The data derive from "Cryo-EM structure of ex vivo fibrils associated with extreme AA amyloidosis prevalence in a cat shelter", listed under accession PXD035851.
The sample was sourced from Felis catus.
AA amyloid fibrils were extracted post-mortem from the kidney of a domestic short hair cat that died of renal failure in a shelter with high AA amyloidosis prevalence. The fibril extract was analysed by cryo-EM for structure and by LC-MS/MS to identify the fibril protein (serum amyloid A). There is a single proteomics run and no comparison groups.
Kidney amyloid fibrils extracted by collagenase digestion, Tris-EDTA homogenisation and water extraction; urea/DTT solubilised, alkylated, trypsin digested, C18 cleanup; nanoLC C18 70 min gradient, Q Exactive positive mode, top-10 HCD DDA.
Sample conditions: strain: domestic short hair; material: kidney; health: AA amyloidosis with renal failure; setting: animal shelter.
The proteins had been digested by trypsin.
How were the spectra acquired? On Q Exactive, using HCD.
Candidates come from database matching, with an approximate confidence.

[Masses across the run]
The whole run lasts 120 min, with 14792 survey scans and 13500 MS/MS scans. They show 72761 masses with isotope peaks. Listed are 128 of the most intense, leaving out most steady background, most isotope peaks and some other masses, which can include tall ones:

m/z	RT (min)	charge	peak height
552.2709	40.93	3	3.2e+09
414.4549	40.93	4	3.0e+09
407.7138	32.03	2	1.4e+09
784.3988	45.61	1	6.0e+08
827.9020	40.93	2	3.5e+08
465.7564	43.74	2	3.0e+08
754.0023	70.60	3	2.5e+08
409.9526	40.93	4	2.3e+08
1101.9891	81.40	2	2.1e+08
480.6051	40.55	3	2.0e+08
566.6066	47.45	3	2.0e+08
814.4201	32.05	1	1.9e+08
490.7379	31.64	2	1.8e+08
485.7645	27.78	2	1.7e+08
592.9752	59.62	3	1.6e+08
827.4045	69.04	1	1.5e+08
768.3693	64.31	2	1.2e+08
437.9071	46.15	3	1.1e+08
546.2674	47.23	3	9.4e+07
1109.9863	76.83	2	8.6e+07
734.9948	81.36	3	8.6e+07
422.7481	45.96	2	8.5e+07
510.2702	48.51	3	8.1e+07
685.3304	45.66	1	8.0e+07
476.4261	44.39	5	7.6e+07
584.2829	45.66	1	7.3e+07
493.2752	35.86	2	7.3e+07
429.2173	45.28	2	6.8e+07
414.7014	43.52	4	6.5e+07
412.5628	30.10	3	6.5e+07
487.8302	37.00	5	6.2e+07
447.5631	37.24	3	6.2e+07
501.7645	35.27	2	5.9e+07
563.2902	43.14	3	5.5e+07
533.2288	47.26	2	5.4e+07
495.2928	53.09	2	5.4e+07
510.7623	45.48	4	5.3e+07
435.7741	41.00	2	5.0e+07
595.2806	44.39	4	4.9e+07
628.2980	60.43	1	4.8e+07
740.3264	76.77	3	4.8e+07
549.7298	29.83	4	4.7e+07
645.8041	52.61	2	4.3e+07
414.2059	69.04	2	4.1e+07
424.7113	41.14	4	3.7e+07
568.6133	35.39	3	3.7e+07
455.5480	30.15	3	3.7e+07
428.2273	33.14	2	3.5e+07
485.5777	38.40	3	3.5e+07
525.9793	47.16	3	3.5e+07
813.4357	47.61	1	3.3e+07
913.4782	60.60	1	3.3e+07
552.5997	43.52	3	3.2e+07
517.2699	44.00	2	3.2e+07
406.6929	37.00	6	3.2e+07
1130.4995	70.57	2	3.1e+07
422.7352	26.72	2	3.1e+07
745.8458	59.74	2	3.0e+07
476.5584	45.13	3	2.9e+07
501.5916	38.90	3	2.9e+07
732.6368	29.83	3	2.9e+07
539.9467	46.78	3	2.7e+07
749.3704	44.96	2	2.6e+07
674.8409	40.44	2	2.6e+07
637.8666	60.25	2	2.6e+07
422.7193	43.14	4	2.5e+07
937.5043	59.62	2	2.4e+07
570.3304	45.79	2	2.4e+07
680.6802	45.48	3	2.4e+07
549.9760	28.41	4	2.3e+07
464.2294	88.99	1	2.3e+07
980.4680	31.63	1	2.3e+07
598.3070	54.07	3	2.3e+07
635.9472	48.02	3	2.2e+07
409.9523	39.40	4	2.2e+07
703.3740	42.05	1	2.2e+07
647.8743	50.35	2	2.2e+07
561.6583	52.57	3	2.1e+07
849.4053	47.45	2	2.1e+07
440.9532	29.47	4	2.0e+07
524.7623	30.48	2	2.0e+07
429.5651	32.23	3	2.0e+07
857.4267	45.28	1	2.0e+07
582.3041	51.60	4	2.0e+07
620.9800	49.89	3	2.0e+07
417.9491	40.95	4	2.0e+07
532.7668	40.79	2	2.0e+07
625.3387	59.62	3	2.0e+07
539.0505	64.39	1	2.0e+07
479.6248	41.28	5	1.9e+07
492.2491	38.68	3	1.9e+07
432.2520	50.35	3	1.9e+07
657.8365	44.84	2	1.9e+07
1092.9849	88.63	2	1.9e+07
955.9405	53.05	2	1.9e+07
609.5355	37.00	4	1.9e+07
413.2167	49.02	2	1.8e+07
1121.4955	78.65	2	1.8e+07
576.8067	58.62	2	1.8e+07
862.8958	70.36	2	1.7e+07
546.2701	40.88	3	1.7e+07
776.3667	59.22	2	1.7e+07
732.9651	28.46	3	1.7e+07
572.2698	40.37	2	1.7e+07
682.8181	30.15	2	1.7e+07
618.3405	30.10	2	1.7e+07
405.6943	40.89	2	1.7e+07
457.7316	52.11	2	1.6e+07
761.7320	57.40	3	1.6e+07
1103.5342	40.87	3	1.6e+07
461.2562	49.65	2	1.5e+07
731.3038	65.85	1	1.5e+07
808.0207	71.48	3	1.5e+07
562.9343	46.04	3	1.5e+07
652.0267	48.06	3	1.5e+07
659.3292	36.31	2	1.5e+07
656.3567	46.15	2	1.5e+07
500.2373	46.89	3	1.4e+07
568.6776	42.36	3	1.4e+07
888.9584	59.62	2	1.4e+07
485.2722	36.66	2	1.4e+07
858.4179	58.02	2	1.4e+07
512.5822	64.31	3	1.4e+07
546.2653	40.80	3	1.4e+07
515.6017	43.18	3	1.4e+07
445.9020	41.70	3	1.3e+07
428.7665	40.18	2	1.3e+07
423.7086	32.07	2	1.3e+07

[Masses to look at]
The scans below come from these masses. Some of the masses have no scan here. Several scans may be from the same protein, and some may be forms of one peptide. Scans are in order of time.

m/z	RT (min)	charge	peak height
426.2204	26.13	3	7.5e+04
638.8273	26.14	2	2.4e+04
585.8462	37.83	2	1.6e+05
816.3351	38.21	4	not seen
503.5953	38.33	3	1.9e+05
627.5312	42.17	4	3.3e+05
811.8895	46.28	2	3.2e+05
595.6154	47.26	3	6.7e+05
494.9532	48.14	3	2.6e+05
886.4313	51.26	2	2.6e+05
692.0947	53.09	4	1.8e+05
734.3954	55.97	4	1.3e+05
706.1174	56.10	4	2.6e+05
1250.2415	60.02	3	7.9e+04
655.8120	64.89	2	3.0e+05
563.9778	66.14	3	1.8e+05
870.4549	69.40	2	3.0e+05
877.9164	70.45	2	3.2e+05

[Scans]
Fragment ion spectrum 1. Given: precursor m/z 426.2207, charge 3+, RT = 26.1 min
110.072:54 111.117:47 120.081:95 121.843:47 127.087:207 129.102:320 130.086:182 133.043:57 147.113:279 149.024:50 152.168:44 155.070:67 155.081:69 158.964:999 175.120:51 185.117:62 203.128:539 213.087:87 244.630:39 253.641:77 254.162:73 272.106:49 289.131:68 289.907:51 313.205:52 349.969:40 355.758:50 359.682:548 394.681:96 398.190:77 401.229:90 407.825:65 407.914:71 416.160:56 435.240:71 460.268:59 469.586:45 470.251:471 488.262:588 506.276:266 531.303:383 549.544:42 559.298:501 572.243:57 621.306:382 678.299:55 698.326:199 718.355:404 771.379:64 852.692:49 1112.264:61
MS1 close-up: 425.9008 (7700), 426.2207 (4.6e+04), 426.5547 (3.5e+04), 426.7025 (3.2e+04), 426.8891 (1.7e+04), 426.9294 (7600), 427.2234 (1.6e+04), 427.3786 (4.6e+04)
Likeliest peptide: RPFSAPDAC[Carbamidomethyl]KK
How sure: 99%
Fragment ions: 120.081 Imm-F; 129.102 y1-H2O; 130.086 y1-NH3; 133.043 Imm-C(cam); 147.113 y1; 213.087 int(PD); 253.641 y4²⁺; 254.162 b2; 289.131 int(C[Carbamidomethyl]K); 359.682 y6²⁺; 401.229 b3; 435.240 y3; 460.268 a4; 470.251 b4-H2O; 488.262 b4; 506.276 y4; 531.303 a5; 559.298 b5; 621.306 y5; 718.355 y6; 771.379 b7

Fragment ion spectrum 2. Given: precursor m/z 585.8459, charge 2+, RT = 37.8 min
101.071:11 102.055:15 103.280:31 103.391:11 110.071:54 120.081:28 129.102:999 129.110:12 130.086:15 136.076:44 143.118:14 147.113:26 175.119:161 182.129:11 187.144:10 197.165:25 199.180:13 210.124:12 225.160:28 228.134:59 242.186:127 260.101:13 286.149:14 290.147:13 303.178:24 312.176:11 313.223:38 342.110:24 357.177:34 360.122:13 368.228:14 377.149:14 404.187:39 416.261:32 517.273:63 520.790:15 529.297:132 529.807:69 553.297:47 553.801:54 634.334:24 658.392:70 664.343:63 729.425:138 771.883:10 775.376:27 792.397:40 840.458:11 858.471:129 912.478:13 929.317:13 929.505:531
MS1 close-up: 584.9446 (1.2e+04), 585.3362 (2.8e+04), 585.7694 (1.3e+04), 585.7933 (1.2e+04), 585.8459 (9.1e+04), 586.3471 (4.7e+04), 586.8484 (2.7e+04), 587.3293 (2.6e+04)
Likeliest peptide: LKAEAELLQR
How sure: 99%
Fragment ions: 101.071 Imm-Q; 102.055 Imm-E; 175.119 y1; 225.160 b2-NH3; 242.186 b2; 286.149 y2-NH3; 303.178 y2; 313.223 b3; 416.261 y3; 520.790 y9-NH3²⁺; 658.392 y5; 729.425 y6; 840.458 y7-H2O; 858.471 y7; 912.478 y8-NH3; 929.505 y8

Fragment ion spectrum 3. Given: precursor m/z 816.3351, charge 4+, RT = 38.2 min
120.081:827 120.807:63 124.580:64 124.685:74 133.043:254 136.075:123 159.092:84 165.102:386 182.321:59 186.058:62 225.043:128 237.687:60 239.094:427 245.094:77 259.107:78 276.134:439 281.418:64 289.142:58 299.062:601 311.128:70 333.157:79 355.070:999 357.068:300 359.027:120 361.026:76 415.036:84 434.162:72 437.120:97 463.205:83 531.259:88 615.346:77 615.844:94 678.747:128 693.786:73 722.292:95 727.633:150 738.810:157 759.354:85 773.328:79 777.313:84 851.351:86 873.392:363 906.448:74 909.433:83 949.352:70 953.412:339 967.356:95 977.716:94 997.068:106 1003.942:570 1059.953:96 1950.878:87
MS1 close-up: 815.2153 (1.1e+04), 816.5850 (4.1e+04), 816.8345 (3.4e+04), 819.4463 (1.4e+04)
Likeliest peptide: FQGPTC[Carbamidomethyl]EM[Oxidation]C[Carbamidomethyl]QTC[Carbamidomethyl]LGVC[Carbamidomethyl]AEHKEC[Carbamidomethyl]VQC[Carbamidomethyl]R with an M+1 precursor
How sure: 75%
Runners-up: FQGP[Oxidation]TC[Carbamidomethyl]EMC[Carbamidomethyl]QTC[Carbamidomethyl]LGVC[Carbamidomethyl]AEHKEC[Carbamidomethyl]VQC[Carbamidomethyl]R with an M+1 precursor (prob. 15%)
The fragments leave the site open.
Fragment ions (first sequence): 120.081 Imm-F; 133.043 Imm-C(cam); 259.107 b2-NH3; 276.134 b2; 333.157 b3; 463.205 y3; 531.259 b5; 738.810 y11²⁺; 851.351 y6; 873.392 y14²⁺; 949.352 b8-H2O; 953.412 y15²⁺; 967.356 b8; 1003.942 y16²⁺

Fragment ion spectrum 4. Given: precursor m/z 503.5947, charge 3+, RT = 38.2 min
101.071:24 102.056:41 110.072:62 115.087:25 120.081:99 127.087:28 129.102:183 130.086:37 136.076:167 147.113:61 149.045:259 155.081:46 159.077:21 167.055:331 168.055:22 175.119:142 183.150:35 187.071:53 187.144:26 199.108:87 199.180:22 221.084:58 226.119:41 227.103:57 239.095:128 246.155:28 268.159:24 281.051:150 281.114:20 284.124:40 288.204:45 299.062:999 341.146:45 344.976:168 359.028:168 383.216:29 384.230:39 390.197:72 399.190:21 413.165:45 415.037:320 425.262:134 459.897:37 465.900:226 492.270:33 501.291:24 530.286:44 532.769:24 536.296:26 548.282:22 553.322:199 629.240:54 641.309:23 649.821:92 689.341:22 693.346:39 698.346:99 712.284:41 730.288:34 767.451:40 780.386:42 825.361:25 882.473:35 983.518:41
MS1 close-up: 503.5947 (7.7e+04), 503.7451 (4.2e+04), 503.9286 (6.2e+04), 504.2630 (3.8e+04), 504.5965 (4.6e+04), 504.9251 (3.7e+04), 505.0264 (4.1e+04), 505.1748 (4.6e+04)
Likeliest peptide: IPGEETDTIQHIR
How sure: 99%
Fragment ions: 101.071 Imm-Q; 102.056 Imm-E; 110.072 Imm-H; 175.119 y1; 183.150 a2; 288.204 y2; 384.230 y6²⁺; 425.262 y3; 465.900 y12³⁺; 492.270 y8²⁺; 536.296 y4-NH3; 553.322 y4; 641.309 y11-NH3²⁺; 649.821 y11²⁺; 689.341 y12-H2O²⁺; 698.346 y12²⁺; 767.451 y6; 825.361 b8-H2O; 882.473 y7

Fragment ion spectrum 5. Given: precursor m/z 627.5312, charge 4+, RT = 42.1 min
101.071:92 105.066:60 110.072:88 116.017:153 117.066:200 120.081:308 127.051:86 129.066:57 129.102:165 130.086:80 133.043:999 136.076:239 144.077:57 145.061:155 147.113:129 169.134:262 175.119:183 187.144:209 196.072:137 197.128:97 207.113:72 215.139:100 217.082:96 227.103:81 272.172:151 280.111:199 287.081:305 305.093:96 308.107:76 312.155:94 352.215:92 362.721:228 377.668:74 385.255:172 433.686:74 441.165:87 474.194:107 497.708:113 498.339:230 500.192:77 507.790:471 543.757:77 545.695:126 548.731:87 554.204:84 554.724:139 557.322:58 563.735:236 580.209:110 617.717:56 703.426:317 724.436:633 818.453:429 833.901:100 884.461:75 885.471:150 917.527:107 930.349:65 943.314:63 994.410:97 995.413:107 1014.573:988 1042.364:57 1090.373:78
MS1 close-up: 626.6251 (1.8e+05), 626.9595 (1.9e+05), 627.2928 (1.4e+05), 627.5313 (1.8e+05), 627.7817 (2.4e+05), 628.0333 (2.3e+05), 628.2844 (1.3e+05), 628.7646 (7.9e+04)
Likeliest peptide: GSC[Carbamidomethyl]FC[Carbamidomethyl]NGHADQC[Carbamidomethyl]VPVDGFRPVK
How sure: 90%
Fragment ions: 101.071 Imm-Q; 110.072 Imm-H; 117.066 a2; 120.081 Imm-F; 127.051 b2-H2O; 129.102 y1-H2O; 130.086 y1-NH3; 133.043 Imm-C(cam); 145.061 b2; 147.113 y1; 287.081 b3-H2O; 305.093 b3; 312.155 int(PVD); 352.215 y6²⁺; 507.790 y9²⁺; 557.322 y10²⁺; 617.717 b11²⁺; 703.426 y6; 818.453 y7; 917.527 y8; 1014.573 y9

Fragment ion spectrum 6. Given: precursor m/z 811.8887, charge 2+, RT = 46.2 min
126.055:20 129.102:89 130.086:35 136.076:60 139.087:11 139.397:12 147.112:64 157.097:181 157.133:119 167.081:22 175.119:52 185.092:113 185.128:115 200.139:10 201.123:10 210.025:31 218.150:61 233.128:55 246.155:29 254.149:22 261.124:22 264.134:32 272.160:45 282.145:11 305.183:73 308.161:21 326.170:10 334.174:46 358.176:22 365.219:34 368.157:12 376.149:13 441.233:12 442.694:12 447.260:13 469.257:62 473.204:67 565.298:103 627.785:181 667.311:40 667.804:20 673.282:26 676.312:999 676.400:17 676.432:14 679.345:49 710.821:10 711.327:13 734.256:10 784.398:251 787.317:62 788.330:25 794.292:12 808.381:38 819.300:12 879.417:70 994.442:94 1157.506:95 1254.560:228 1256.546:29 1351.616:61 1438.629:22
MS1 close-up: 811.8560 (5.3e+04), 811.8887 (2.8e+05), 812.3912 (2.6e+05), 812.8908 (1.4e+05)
Likeliest peptide: ALSPPYDAENPYSAK
How sure: 99%
Fragment ions: 129.102 y1-H2O; 130.086 y1-NH3; 136.076 Imm-Y; 147.112 y1; 157.097 int(SP-CO); 157.133 a2; 167.081 int(SP-H2O); 185.092 int(SP); 185.128 b2; 200.139 y2-H2O; 201.123 y2-NH3; 218.150 y2; 233.128 int(PY-CO); 254.149 b3-H2O; 261.124 int(PY); 264.134 int(SPP-H2O); 272.160 b3; 282.145 int(SPP); 305.183 y3; 358.176 int(PPY); 376.149 int(PYD); 473.204 int(PPYD); 565.298 y5; 627.785 y11²⁺; 667.311 y12-H2O²⁺; 667.804 y12-NH3²⁺; 673.282 int(PPYDAE); 676.312 y12²⁺; 679.345 y6; 710.821 y13-H2O²⁺; 711.327 y13-H2O²⁺ isotope; 808.381 y7; 879.417 y8; 994.442 y9; 1157.506 y10; 1254.560 y11; 1351.616 y12; 1438.629 y13

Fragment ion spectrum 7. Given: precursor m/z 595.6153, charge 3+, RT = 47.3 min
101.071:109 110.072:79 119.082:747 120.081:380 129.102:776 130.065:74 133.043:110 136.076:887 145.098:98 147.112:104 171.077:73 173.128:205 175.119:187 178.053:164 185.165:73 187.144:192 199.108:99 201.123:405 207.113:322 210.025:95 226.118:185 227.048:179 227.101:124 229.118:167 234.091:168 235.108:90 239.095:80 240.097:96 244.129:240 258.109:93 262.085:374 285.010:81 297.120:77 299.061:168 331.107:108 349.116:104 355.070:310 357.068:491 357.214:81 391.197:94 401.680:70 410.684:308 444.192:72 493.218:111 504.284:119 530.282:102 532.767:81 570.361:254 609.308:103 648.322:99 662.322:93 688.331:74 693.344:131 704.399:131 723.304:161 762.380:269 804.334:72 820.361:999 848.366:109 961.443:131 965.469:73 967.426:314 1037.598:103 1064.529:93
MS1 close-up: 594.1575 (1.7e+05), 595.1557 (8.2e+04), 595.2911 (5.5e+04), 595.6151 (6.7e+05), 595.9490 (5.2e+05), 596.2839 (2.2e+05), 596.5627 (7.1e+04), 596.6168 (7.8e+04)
Likeliest peptide: TC[Carbamidomethyl]SLLDKFPETTGC[Carbamidomethyl]R
How sure: 99%
Fragment ions: 120.081 Imm-F; 133.043 Imm-C(cam); 175.119 y1; 234.091 a2; 262.085 b2; 331.107 b3-H2O; 349.116 b3; 357.214 int(LDK); 391.197 int(DKF); 401.680 y7-H2O²⁺; 410.684 y7²⁺; 444.192 b4-H2O; 493.218 y4; 504.284 int(LDKF); 662.322 y11²⁺; 688.331 b12-H2O²⁺; 723.304 y6; 762.380 y13²⁺; 820.361 y7; 965.469 b8; 967.426 y8

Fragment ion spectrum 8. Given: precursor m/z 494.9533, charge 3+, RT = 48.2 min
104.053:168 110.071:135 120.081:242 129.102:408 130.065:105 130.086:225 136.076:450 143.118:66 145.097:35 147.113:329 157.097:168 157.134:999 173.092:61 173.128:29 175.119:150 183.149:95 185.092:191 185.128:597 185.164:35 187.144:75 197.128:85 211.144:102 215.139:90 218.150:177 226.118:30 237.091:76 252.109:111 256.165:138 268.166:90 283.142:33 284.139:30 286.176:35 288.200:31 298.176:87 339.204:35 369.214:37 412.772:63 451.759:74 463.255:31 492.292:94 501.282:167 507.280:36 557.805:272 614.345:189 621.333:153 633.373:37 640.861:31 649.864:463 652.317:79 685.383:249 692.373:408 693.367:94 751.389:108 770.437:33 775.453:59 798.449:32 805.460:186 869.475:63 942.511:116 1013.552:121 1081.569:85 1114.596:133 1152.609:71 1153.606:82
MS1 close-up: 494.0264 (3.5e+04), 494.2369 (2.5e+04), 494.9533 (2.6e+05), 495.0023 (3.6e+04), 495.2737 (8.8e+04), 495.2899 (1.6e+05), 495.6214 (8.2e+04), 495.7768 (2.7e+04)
Likeliest peptide: LAALTAGERVPWAK
How sure: 99%
Fragment ions: 129.102 y1-H2O; 130.086 y1-NH3; 145.097 int(TA-CO); 147.113 y1; 157.134 a2; 173.092 int(TA); 185.128 b2; 187.144 int(LT-CO); 197.128 int(VP); 215.139 int(LT); 218.150 y2; 256.165 b3; 268.166 int(ALT-H2O); 284.139 int(PW); 286.176 int(ALT); 501.282 y4; 507.280 y9²⁺; 557.805 y10²⁺; 614.345 y11²⁺; 640.861 y12-H2O²⁺; 649.864 y12²⁺; 685.383 y13²⁺; 942.511 y8; 1013.552 y9; 1114.596 y10

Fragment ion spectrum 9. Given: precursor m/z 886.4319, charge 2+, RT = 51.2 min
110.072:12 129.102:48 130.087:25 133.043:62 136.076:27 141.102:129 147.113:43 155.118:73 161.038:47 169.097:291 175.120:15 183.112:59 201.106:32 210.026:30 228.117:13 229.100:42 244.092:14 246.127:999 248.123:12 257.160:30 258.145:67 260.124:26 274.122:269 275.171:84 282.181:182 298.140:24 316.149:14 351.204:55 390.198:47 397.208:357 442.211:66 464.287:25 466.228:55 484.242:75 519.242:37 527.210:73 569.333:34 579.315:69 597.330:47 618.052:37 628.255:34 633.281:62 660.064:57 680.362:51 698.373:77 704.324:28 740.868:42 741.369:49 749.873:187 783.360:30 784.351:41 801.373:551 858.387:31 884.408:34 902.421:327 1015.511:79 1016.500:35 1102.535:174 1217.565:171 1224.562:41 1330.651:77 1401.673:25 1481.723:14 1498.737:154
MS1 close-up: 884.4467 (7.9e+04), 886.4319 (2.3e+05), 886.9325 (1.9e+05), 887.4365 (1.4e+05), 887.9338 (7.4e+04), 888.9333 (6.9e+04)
Likeliest peptide: C[Carbamidomethyl]IPALDSITPANEDQK
How sure: 99%
Fragment ions: 129.102 y1-H2O; 130.087 y1-NH3; 133.043 a1; 141.102 int(PA-CO); 147.113 y1; 169.097 int(PA); 244.092 int(NE); 246.127 a2; 257.160 y2-H2O; 258.145 y2-NH3; 274.122 b2; 275.171 y2; 282.181 int(IPA); 298.140 int(LDS-H2O); 316.149 int(LDS); 390.198 y3; 397.208 int(PALD); 442.211 b4; 484.242 int(PALDS); 519.242 y4; 527.210 int(PANED); 633.281 y5; 704.324 y6; 740.868 y14-H2O²⁺; 741.369 y14-H2O²⁺ isotope; 749.873 y14²⁺; 783.360 y7-H2O; 784.351 y7-NH3; 801.373 y7; 884.408 y8-H2O; 902.421 y8; 1015.511 y9; 1102.535 y10; 1217.565 y11; 1330.651 y12; 1401.673 y13; 1481.723 y14-NH3; 1498.737 y14

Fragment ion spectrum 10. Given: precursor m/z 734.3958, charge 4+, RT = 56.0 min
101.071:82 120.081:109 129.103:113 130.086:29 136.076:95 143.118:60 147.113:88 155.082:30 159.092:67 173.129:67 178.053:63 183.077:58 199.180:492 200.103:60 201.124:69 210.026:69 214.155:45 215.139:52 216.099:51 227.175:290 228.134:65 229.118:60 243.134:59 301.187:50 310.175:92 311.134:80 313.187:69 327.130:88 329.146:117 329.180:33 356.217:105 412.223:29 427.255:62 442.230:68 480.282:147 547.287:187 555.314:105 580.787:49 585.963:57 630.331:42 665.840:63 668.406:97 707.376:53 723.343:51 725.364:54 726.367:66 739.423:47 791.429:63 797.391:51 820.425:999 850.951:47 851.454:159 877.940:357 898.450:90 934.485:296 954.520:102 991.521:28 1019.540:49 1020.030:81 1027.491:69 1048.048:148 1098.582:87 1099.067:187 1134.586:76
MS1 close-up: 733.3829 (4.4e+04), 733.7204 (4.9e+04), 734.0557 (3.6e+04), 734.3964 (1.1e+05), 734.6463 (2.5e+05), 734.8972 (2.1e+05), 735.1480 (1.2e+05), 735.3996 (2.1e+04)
Likeliest peptide: LLEAQIATGGIIDPEESHRLPVDVAYK
How sure: 99%
Fragment ions: 101.071 Imm-Q; 129.103 y1-H2O; 130.086 y1-NH3; 136.076 Imm-Y; 147.113 y1; 199.180 a2; 200.103 int(AQ); 201.124 int(ID-CO); 215.139 int(LE-CO); 216.099 int(TGG); 227.175 b2; 228.134 int(GGI); 229.118 int(ID); 243.134 int(LE); 310.175 y2; 311.134 int(EAQ-H2O); 313.187 int(AQI); 329.146 int(EAQ); 329.180 int(TGGI); 356.217 b3; 427.255 b4; 442.230 int(LEAQ); 480.282 y4; 547.287 y14³⁺; 555.314 b5; 668.406 b6; 707.376 y12²⁺; 791.429 y7; 820.425 y14²⁺; 877.940 y15²⁺; 934.485 y16²⁺; 954.520 b10; 1019.540 y18²⁺; 1048.048 y19²⁺; 1098.582 y20²⁺

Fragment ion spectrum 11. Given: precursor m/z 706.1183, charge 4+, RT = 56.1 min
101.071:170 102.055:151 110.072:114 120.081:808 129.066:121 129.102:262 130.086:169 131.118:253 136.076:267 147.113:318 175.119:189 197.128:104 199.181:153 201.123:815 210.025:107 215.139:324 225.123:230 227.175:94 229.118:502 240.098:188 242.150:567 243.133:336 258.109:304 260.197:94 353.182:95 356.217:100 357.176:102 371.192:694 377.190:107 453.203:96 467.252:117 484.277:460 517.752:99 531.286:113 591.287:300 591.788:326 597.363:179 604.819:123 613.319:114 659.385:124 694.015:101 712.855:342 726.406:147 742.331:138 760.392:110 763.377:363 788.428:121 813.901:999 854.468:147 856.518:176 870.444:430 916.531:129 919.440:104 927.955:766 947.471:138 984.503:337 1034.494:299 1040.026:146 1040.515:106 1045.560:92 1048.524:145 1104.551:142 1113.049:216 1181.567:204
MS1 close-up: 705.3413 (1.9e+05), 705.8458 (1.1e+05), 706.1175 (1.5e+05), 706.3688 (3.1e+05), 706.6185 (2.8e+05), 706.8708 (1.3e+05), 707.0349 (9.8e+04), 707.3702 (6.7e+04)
Likeliest peptide: IQEIIEQLDITTSEYEKEKLNER
How sure: 99%
Fragment ions: 101.071 Imm-Q; 102.055 Imm-E; 136.076 Imm-Y; 175.119 y1; 197.128 int(IT-H2O); 199.181 int(II-CO); 201.123 int(LD-CO); 215.139 int(IT); 225.123 b2-NH3; 227.175 int(II); 229.118 int(LD); 240.098 int(QE-H2O); 242.150 b2; 243.133 int(EI); 258.109 int(QE); 353.182 b3-H2O; 356.217 int(EII); 357.176 int(QLD); 371.192 b3; 467.252 b4-NH3; 484.277 b4; 531.286 y4; 597.363 b5; 604.819 y9²⁺; 659.385 y5; 712.855 y11²⁺; 726.406 b6; 763.377 y12²⁺; 788.428 y6; 813.901 y13²⁺; 854.468 b7; 870.444 y14²⁺; 916.531 y7; 919.440 y15-NH3²⁺; 927.955 y15²⁺; 984.503 y16²⁺; 1040.026 y17-NH3²⁺; 1045.560 y8; 1048.524 y17²⁺; 1104.551 y18-NH3²⁺; 1113.049 y18²⁺

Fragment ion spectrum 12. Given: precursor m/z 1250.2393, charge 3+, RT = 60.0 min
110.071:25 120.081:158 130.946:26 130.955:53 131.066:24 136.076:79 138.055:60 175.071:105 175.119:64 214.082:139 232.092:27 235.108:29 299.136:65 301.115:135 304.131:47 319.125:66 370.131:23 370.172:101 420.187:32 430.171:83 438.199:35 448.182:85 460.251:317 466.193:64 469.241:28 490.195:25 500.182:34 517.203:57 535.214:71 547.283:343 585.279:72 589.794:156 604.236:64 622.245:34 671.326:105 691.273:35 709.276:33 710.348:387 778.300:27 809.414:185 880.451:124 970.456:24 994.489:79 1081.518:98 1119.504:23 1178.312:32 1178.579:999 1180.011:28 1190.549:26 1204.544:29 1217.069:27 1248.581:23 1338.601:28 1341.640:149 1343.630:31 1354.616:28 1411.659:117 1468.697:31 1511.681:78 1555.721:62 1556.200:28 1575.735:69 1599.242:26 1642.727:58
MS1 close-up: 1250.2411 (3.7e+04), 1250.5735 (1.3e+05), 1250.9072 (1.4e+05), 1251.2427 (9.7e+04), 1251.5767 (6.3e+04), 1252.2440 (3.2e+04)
Likeliest peptide: SSGSFSSSSLGGYLGHPVSTYDSFYPSNAVYSPSTR
How sure: 99%
Fragment ions: 110.071 Imm-H; 120.081 Imm-F; 136.076 Imm-Y; 175.071 b2; 175.119 y1; 214.082 b3-H2O; 232.092 b3; 235.108 int(SF); 299.136 int(PSN); 301.115 b4-H2O; 319.125 b4; 370.172 int(PSNA); 438.199 a5; 448.182 b5-H2O; 460.251 y4; 466.193 b5; 469.241 int(PSNAV); 535.214 b6-H2O; 547.283 y5; 589.794 y11²⁺; 622.245 b7-H2O; 671.326 y12²⁺; 709.276 b8-H2O; 710.348 y6; 809.414 y7; 880.451 y8; 994.489 y9; 1081.518 y10; 1178.579 y11; 1204.544 b24²⁺; 1341.640 y12; 1411.659 y26²⁺; 1511.681 b16; 1575.735 y14

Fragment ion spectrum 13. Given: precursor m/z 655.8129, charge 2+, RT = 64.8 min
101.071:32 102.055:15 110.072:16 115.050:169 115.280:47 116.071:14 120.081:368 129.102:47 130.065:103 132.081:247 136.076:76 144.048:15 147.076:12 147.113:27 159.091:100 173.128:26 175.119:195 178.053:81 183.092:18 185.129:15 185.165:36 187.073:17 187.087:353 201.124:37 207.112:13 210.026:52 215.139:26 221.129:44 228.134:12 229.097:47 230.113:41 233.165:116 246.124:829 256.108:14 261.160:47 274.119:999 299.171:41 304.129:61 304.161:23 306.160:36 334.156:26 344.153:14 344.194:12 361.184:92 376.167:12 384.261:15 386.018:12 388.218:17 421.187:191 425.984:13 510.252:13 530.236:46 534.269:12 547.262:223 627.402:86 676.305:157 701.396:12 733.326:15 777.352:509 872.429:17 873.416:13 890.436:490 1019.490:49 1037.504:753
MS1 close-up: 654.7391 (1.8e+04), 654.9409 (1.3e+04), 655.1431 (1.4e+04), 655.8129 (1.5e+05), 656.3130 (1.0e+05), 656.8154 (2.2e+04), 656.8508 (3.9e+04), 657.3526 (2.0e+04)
Likeliest peptide: SWFLTEWGER
How sure: 99%
Fragment ions: 102.055 Imm-E; 120.081 Imm-F; 159.091 Imm-W; 175.119 y1; 187.073 int(GE); 215.139 int(LT); 233.165 int(FL-CO); 246.124 a2; 256.108 b2-H2O; 261.160 int(FL); 274.119 b2; 304.161 y2; 306.160 int(WF-CO); 334.156 int(WF); 344.153 y3-NH3; 361.184 y3; 421.187 b3; 510.252 y8-H2O²⁺; 530.236 y4-NH3; 534.269 b4; 547.262 y4; 676.305 y5; 777.352 y6; 872.429 y7-H2O; 873.416 y7-NH3; 890.436 y7; 1019.490 y8-H2O; 1037.504 y8

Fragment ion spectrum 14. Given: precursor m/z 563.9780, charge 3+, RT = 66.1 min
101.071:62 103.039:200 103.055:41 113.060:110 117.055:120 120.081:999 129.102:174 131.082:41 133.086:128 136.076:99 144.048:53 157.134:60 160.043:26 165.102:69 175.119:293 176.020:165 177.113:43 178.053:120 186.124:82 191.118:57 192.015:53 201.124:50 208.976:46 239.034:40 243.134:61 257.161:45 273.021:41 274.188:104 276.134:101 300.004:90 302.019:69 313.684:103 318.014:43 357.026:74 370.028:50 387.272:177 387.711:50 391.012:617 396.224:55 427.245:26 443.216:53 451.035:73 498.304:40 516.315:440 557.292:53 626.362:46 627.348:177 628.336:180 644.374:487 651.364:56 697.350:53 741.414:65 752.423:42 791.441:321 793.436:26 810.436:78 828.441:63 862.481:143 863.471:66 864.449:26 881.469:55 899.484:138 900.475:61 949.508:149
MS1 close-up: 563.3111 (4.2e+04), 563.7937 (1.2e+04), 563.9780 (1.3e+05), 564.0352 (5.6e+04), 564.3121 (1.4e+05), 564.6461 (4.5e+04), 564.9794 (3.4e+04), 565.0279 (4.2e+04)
Likeliest peptide: GKIEEALSAFQELVR
How sure: 99%
Fragment ions: 101.071 Imm-Q; 120.081 Imm-F; 175.119 y1; 186.124 b2; 201.124 int(LS); 243.134 int(IE); 257.161 y2-NH3; 274.188 y2; 276.134 int(FQ); 313.684 y5-H2O²⁺; 387.272 y3; 387.711 y6-NH3²⁺; 396.224 y6²⁺; 443.216 int(IEEA); 498.304 y4-H2O; 516.315 y4; 557.292 b5; 626.362 y5-H2O; 627.348 y5-NH3; 628.336 b6; 644.374 y5; 741.414 b7; 791.441 y6; 810.436 b8-H2O; 828.441 b8; 862.481 y7; 881.469 b9-H2O; 899.484 b9; 949.508 y8

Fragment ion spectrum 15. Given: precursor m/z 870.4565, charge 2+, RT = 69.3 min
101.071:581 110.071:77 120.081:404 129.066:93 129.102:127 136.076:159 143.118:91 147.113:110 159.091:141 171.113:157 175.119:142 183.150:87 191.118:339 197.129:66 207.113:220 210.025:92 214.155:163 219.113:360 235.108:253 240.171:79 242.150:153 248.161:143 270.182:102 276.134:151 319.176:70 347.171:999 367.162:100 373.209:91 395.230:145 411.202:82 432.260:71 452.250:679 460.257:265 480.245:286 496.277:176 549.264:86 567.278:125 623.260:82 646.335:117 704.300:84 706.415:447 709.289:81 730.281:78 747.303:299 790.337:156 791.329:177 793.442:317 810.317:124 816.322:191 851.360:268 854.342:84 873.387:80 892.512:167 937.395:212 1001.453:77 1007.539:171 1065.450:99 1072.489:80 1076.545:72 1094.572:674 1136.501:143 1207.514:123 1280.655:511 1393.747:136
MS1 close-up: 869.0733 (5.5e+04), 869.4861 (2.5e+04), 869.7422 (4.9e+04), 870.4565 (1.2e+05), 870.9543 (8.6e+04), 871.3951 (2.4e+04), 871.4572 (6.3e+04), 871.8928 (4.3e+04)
Likeliest peptide: AFQLWSDVSPLTFTK
How sure: 99%
Fragment ions: 101.071 Imm-Q; 120.081 Imm-F; 129.102 y1-H2O; 147.113 y1; 159.091 Imm-W; 191.118 a2; 214.155 int(QL-CO); 219.113 b2; 242.150 int(QL); 248.161 y2; 276.134 int(FQ); 319.176 a3; 347.171 b3; 395.230 y3; 432.260 a4; 460.257 b4; 496.277 y4; 646.335 b5; 706.415 y6; 793.442 y7; 892.512 y8; 1007.539 y9; 1094.572 y10; 1280.655 y11; 1393.747 y12

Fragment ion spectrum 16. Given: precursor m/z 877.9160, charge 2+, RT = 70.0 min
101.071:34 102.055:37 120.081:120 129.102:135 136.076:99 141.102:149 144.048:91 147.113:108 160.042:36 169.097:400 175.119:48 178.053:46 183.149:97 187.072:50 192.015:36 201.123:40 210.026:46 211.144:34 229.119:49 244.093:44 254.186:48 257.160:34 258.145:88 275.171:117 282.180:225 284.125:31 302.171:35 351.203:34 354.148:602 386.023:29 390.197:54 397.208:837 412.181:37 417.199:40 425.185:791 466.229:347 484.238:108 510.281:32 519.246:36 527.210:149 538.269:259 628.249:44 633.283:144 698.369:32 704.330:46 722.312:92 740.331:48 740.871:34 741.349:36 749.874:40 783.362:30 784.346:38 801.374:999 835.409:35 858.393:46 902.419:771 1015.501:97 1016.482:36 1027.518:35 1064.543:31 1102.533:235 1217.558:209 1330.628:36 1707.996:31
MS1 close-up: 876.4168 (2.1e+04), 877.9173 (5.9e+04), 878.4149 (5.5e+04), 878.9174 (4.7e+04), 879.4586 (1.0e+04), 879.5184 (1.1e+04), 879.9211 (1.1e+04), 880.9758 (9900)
Against scan 9, this peptide measures about 17.03 Da lighter. Recurring here: that scan's y5, y6, y7, y8, y9, y10, y11 and y14²⁺. Moved by the same mass: that scan's b4 to 425.185.
Likeliest peptide: C[Pyro-carbamidomethyl]IPALDSITPANEDQK
How sure: 75%
Fragment ions: 101.071 Imm-Q; 102.055 Imm-E; 129.102 y1-H2O; 141.102 int(PA-CO); 147.113 y1; 169.097 int(PA); 183.149 int(IP-CO); 201.123 int(SI); 211.144 int(IP); 229.119 int(LD); 244.093 int(NE); 257.160 y2-H2O; 258.145 y2-NH3; 275.171 y2; 282.180 int(IPA); 302.171 int(SIT); 354.148 b3; 390.197 y3; 397.208 int(PALD); 412.181 int(PANE); 417.199 int(DSIT); 425.185 b4; 484.238 int(PALDS); 519.246 y4; 527.210 int(PANED); 538.269 b5; 633.283 y5; 704.330 y6; 722.312 b7-H2O; 740.331 b7; 740.871 y14-H2O²⁺; 749.874 y14²⁺; 783.362 y7-H2O; 784.346 y7-NH3; 801.374 y7; 835.409 b8-H2O; 902.419 y8; 1015.501 y9; 1102.533 y10; 1217.558 y11

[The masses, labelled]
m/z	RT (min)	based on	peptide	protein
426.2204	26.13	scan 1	RPFSAPDAC[Carbamidomethyl]KK	NTN4
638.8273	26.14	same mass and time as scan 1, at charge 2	RPFSAPDAC[Carbamidomethyl]KK	NTN4
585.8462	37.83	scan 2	LKAEAELLQR	PYGM
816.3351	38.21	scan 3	FQGPTC[Carbamidomethyl]EM[Oxidation]C[Carbamidomethyl]QTC[Carbamidomethyl]LGVC[Carbamidomethyl]AEHKEC[Carbamidomethyl]VQC[Carbamidomethyl]R with an M+1 precursor (site uncertain)	ITGB1
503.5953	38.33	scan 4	IPGEETDTIQHIR	Carnitine palmitoyltransferase 1A (A0ABI8ASE5)
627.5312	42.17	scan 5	GSC[Carbamidomethyl]FC[Carbamidomethyl]NGHADQC[Carbamidomethyl]VPVDGFRPVK	NTN4
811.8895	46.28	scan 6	ALSPPYDAENPYSAK	NTN4
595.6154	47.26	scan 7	TC[Carbamidomethyl]SLLDKFPETTGC[Carbamidomethyl]R	ASPH
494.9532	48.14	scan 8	LAALTAGERVPWAK	Carnitine palmitoyltransferase 1A (A0ABI8ASE5)
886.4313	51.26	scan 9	C[Carbamidomethyl]IPALDSITPANEDQK	60 kDa heat shock protein, mitochondrial (A0ABI7YC12)
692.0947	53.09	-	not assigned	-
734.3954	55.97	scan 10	LLEAQIATGGIIDPEESHRLPVDVAYK	PYGM
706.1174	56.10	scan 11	IQEIIEQLDITTSEYEKEKLNER	60 kDa heat shock protein, mitochondrial (A0ABI7YC12)
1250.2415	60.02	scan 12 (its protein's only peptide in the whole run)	SSGSFSSSSLGGYLGHPVSTYDSFYPSNAVYSPSTR	KRTAP15-1 (or a close relative) (rests on one peptide)
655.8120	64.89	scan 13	SWFLTEWGER	THSD4
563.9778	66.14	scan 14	GKIEEALSAFQELVR	ASPH
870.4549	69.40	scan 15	AFQLWSDVSPLTFTK	MMP1
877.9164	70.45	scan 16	C[Pyro-carbamidomethyl]IPALDSITPANEDQK (uncertain)	60 kDa heat shock protein, mitochondrial (A0ABI7YC12), if the peptide is right

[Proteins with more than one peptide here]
- Scans 1, 5 and 6: 3 peptides of Netrin 4 (NTN4, A0ABI7ZYD2). These scans cover residues 200-214, 260-281 and 384-394 of its 628 residues.
- Scans 2 and 10: 2 peptides of Plectin (PYGM, A0ABI7VTX6). These scans cover residues 2711-2720 and 4428-4454 of its 4933 residues.
- Scans 4 and 8: 2 peptides of Carnitine palmitoyltransferase 1A (A0ABI8ASE5). These scans cover residues 399-411 and 462-475 of its 855 residues.
- Scans 7 and 14: 2 peptides of Aspartate beta-hydroxylase (ASPH, A0ABI7WJA8). These scans cover residues 375-389 and 667-681 of its 778 residues.
- Scans 9 and 11: 2 peptides of 60 kDa heat shock protein, mitochondrial (A0ABI7YC12). These scans cover residues 361-383 and 437-452 of its 563 residues. Scan 16 may belong here too.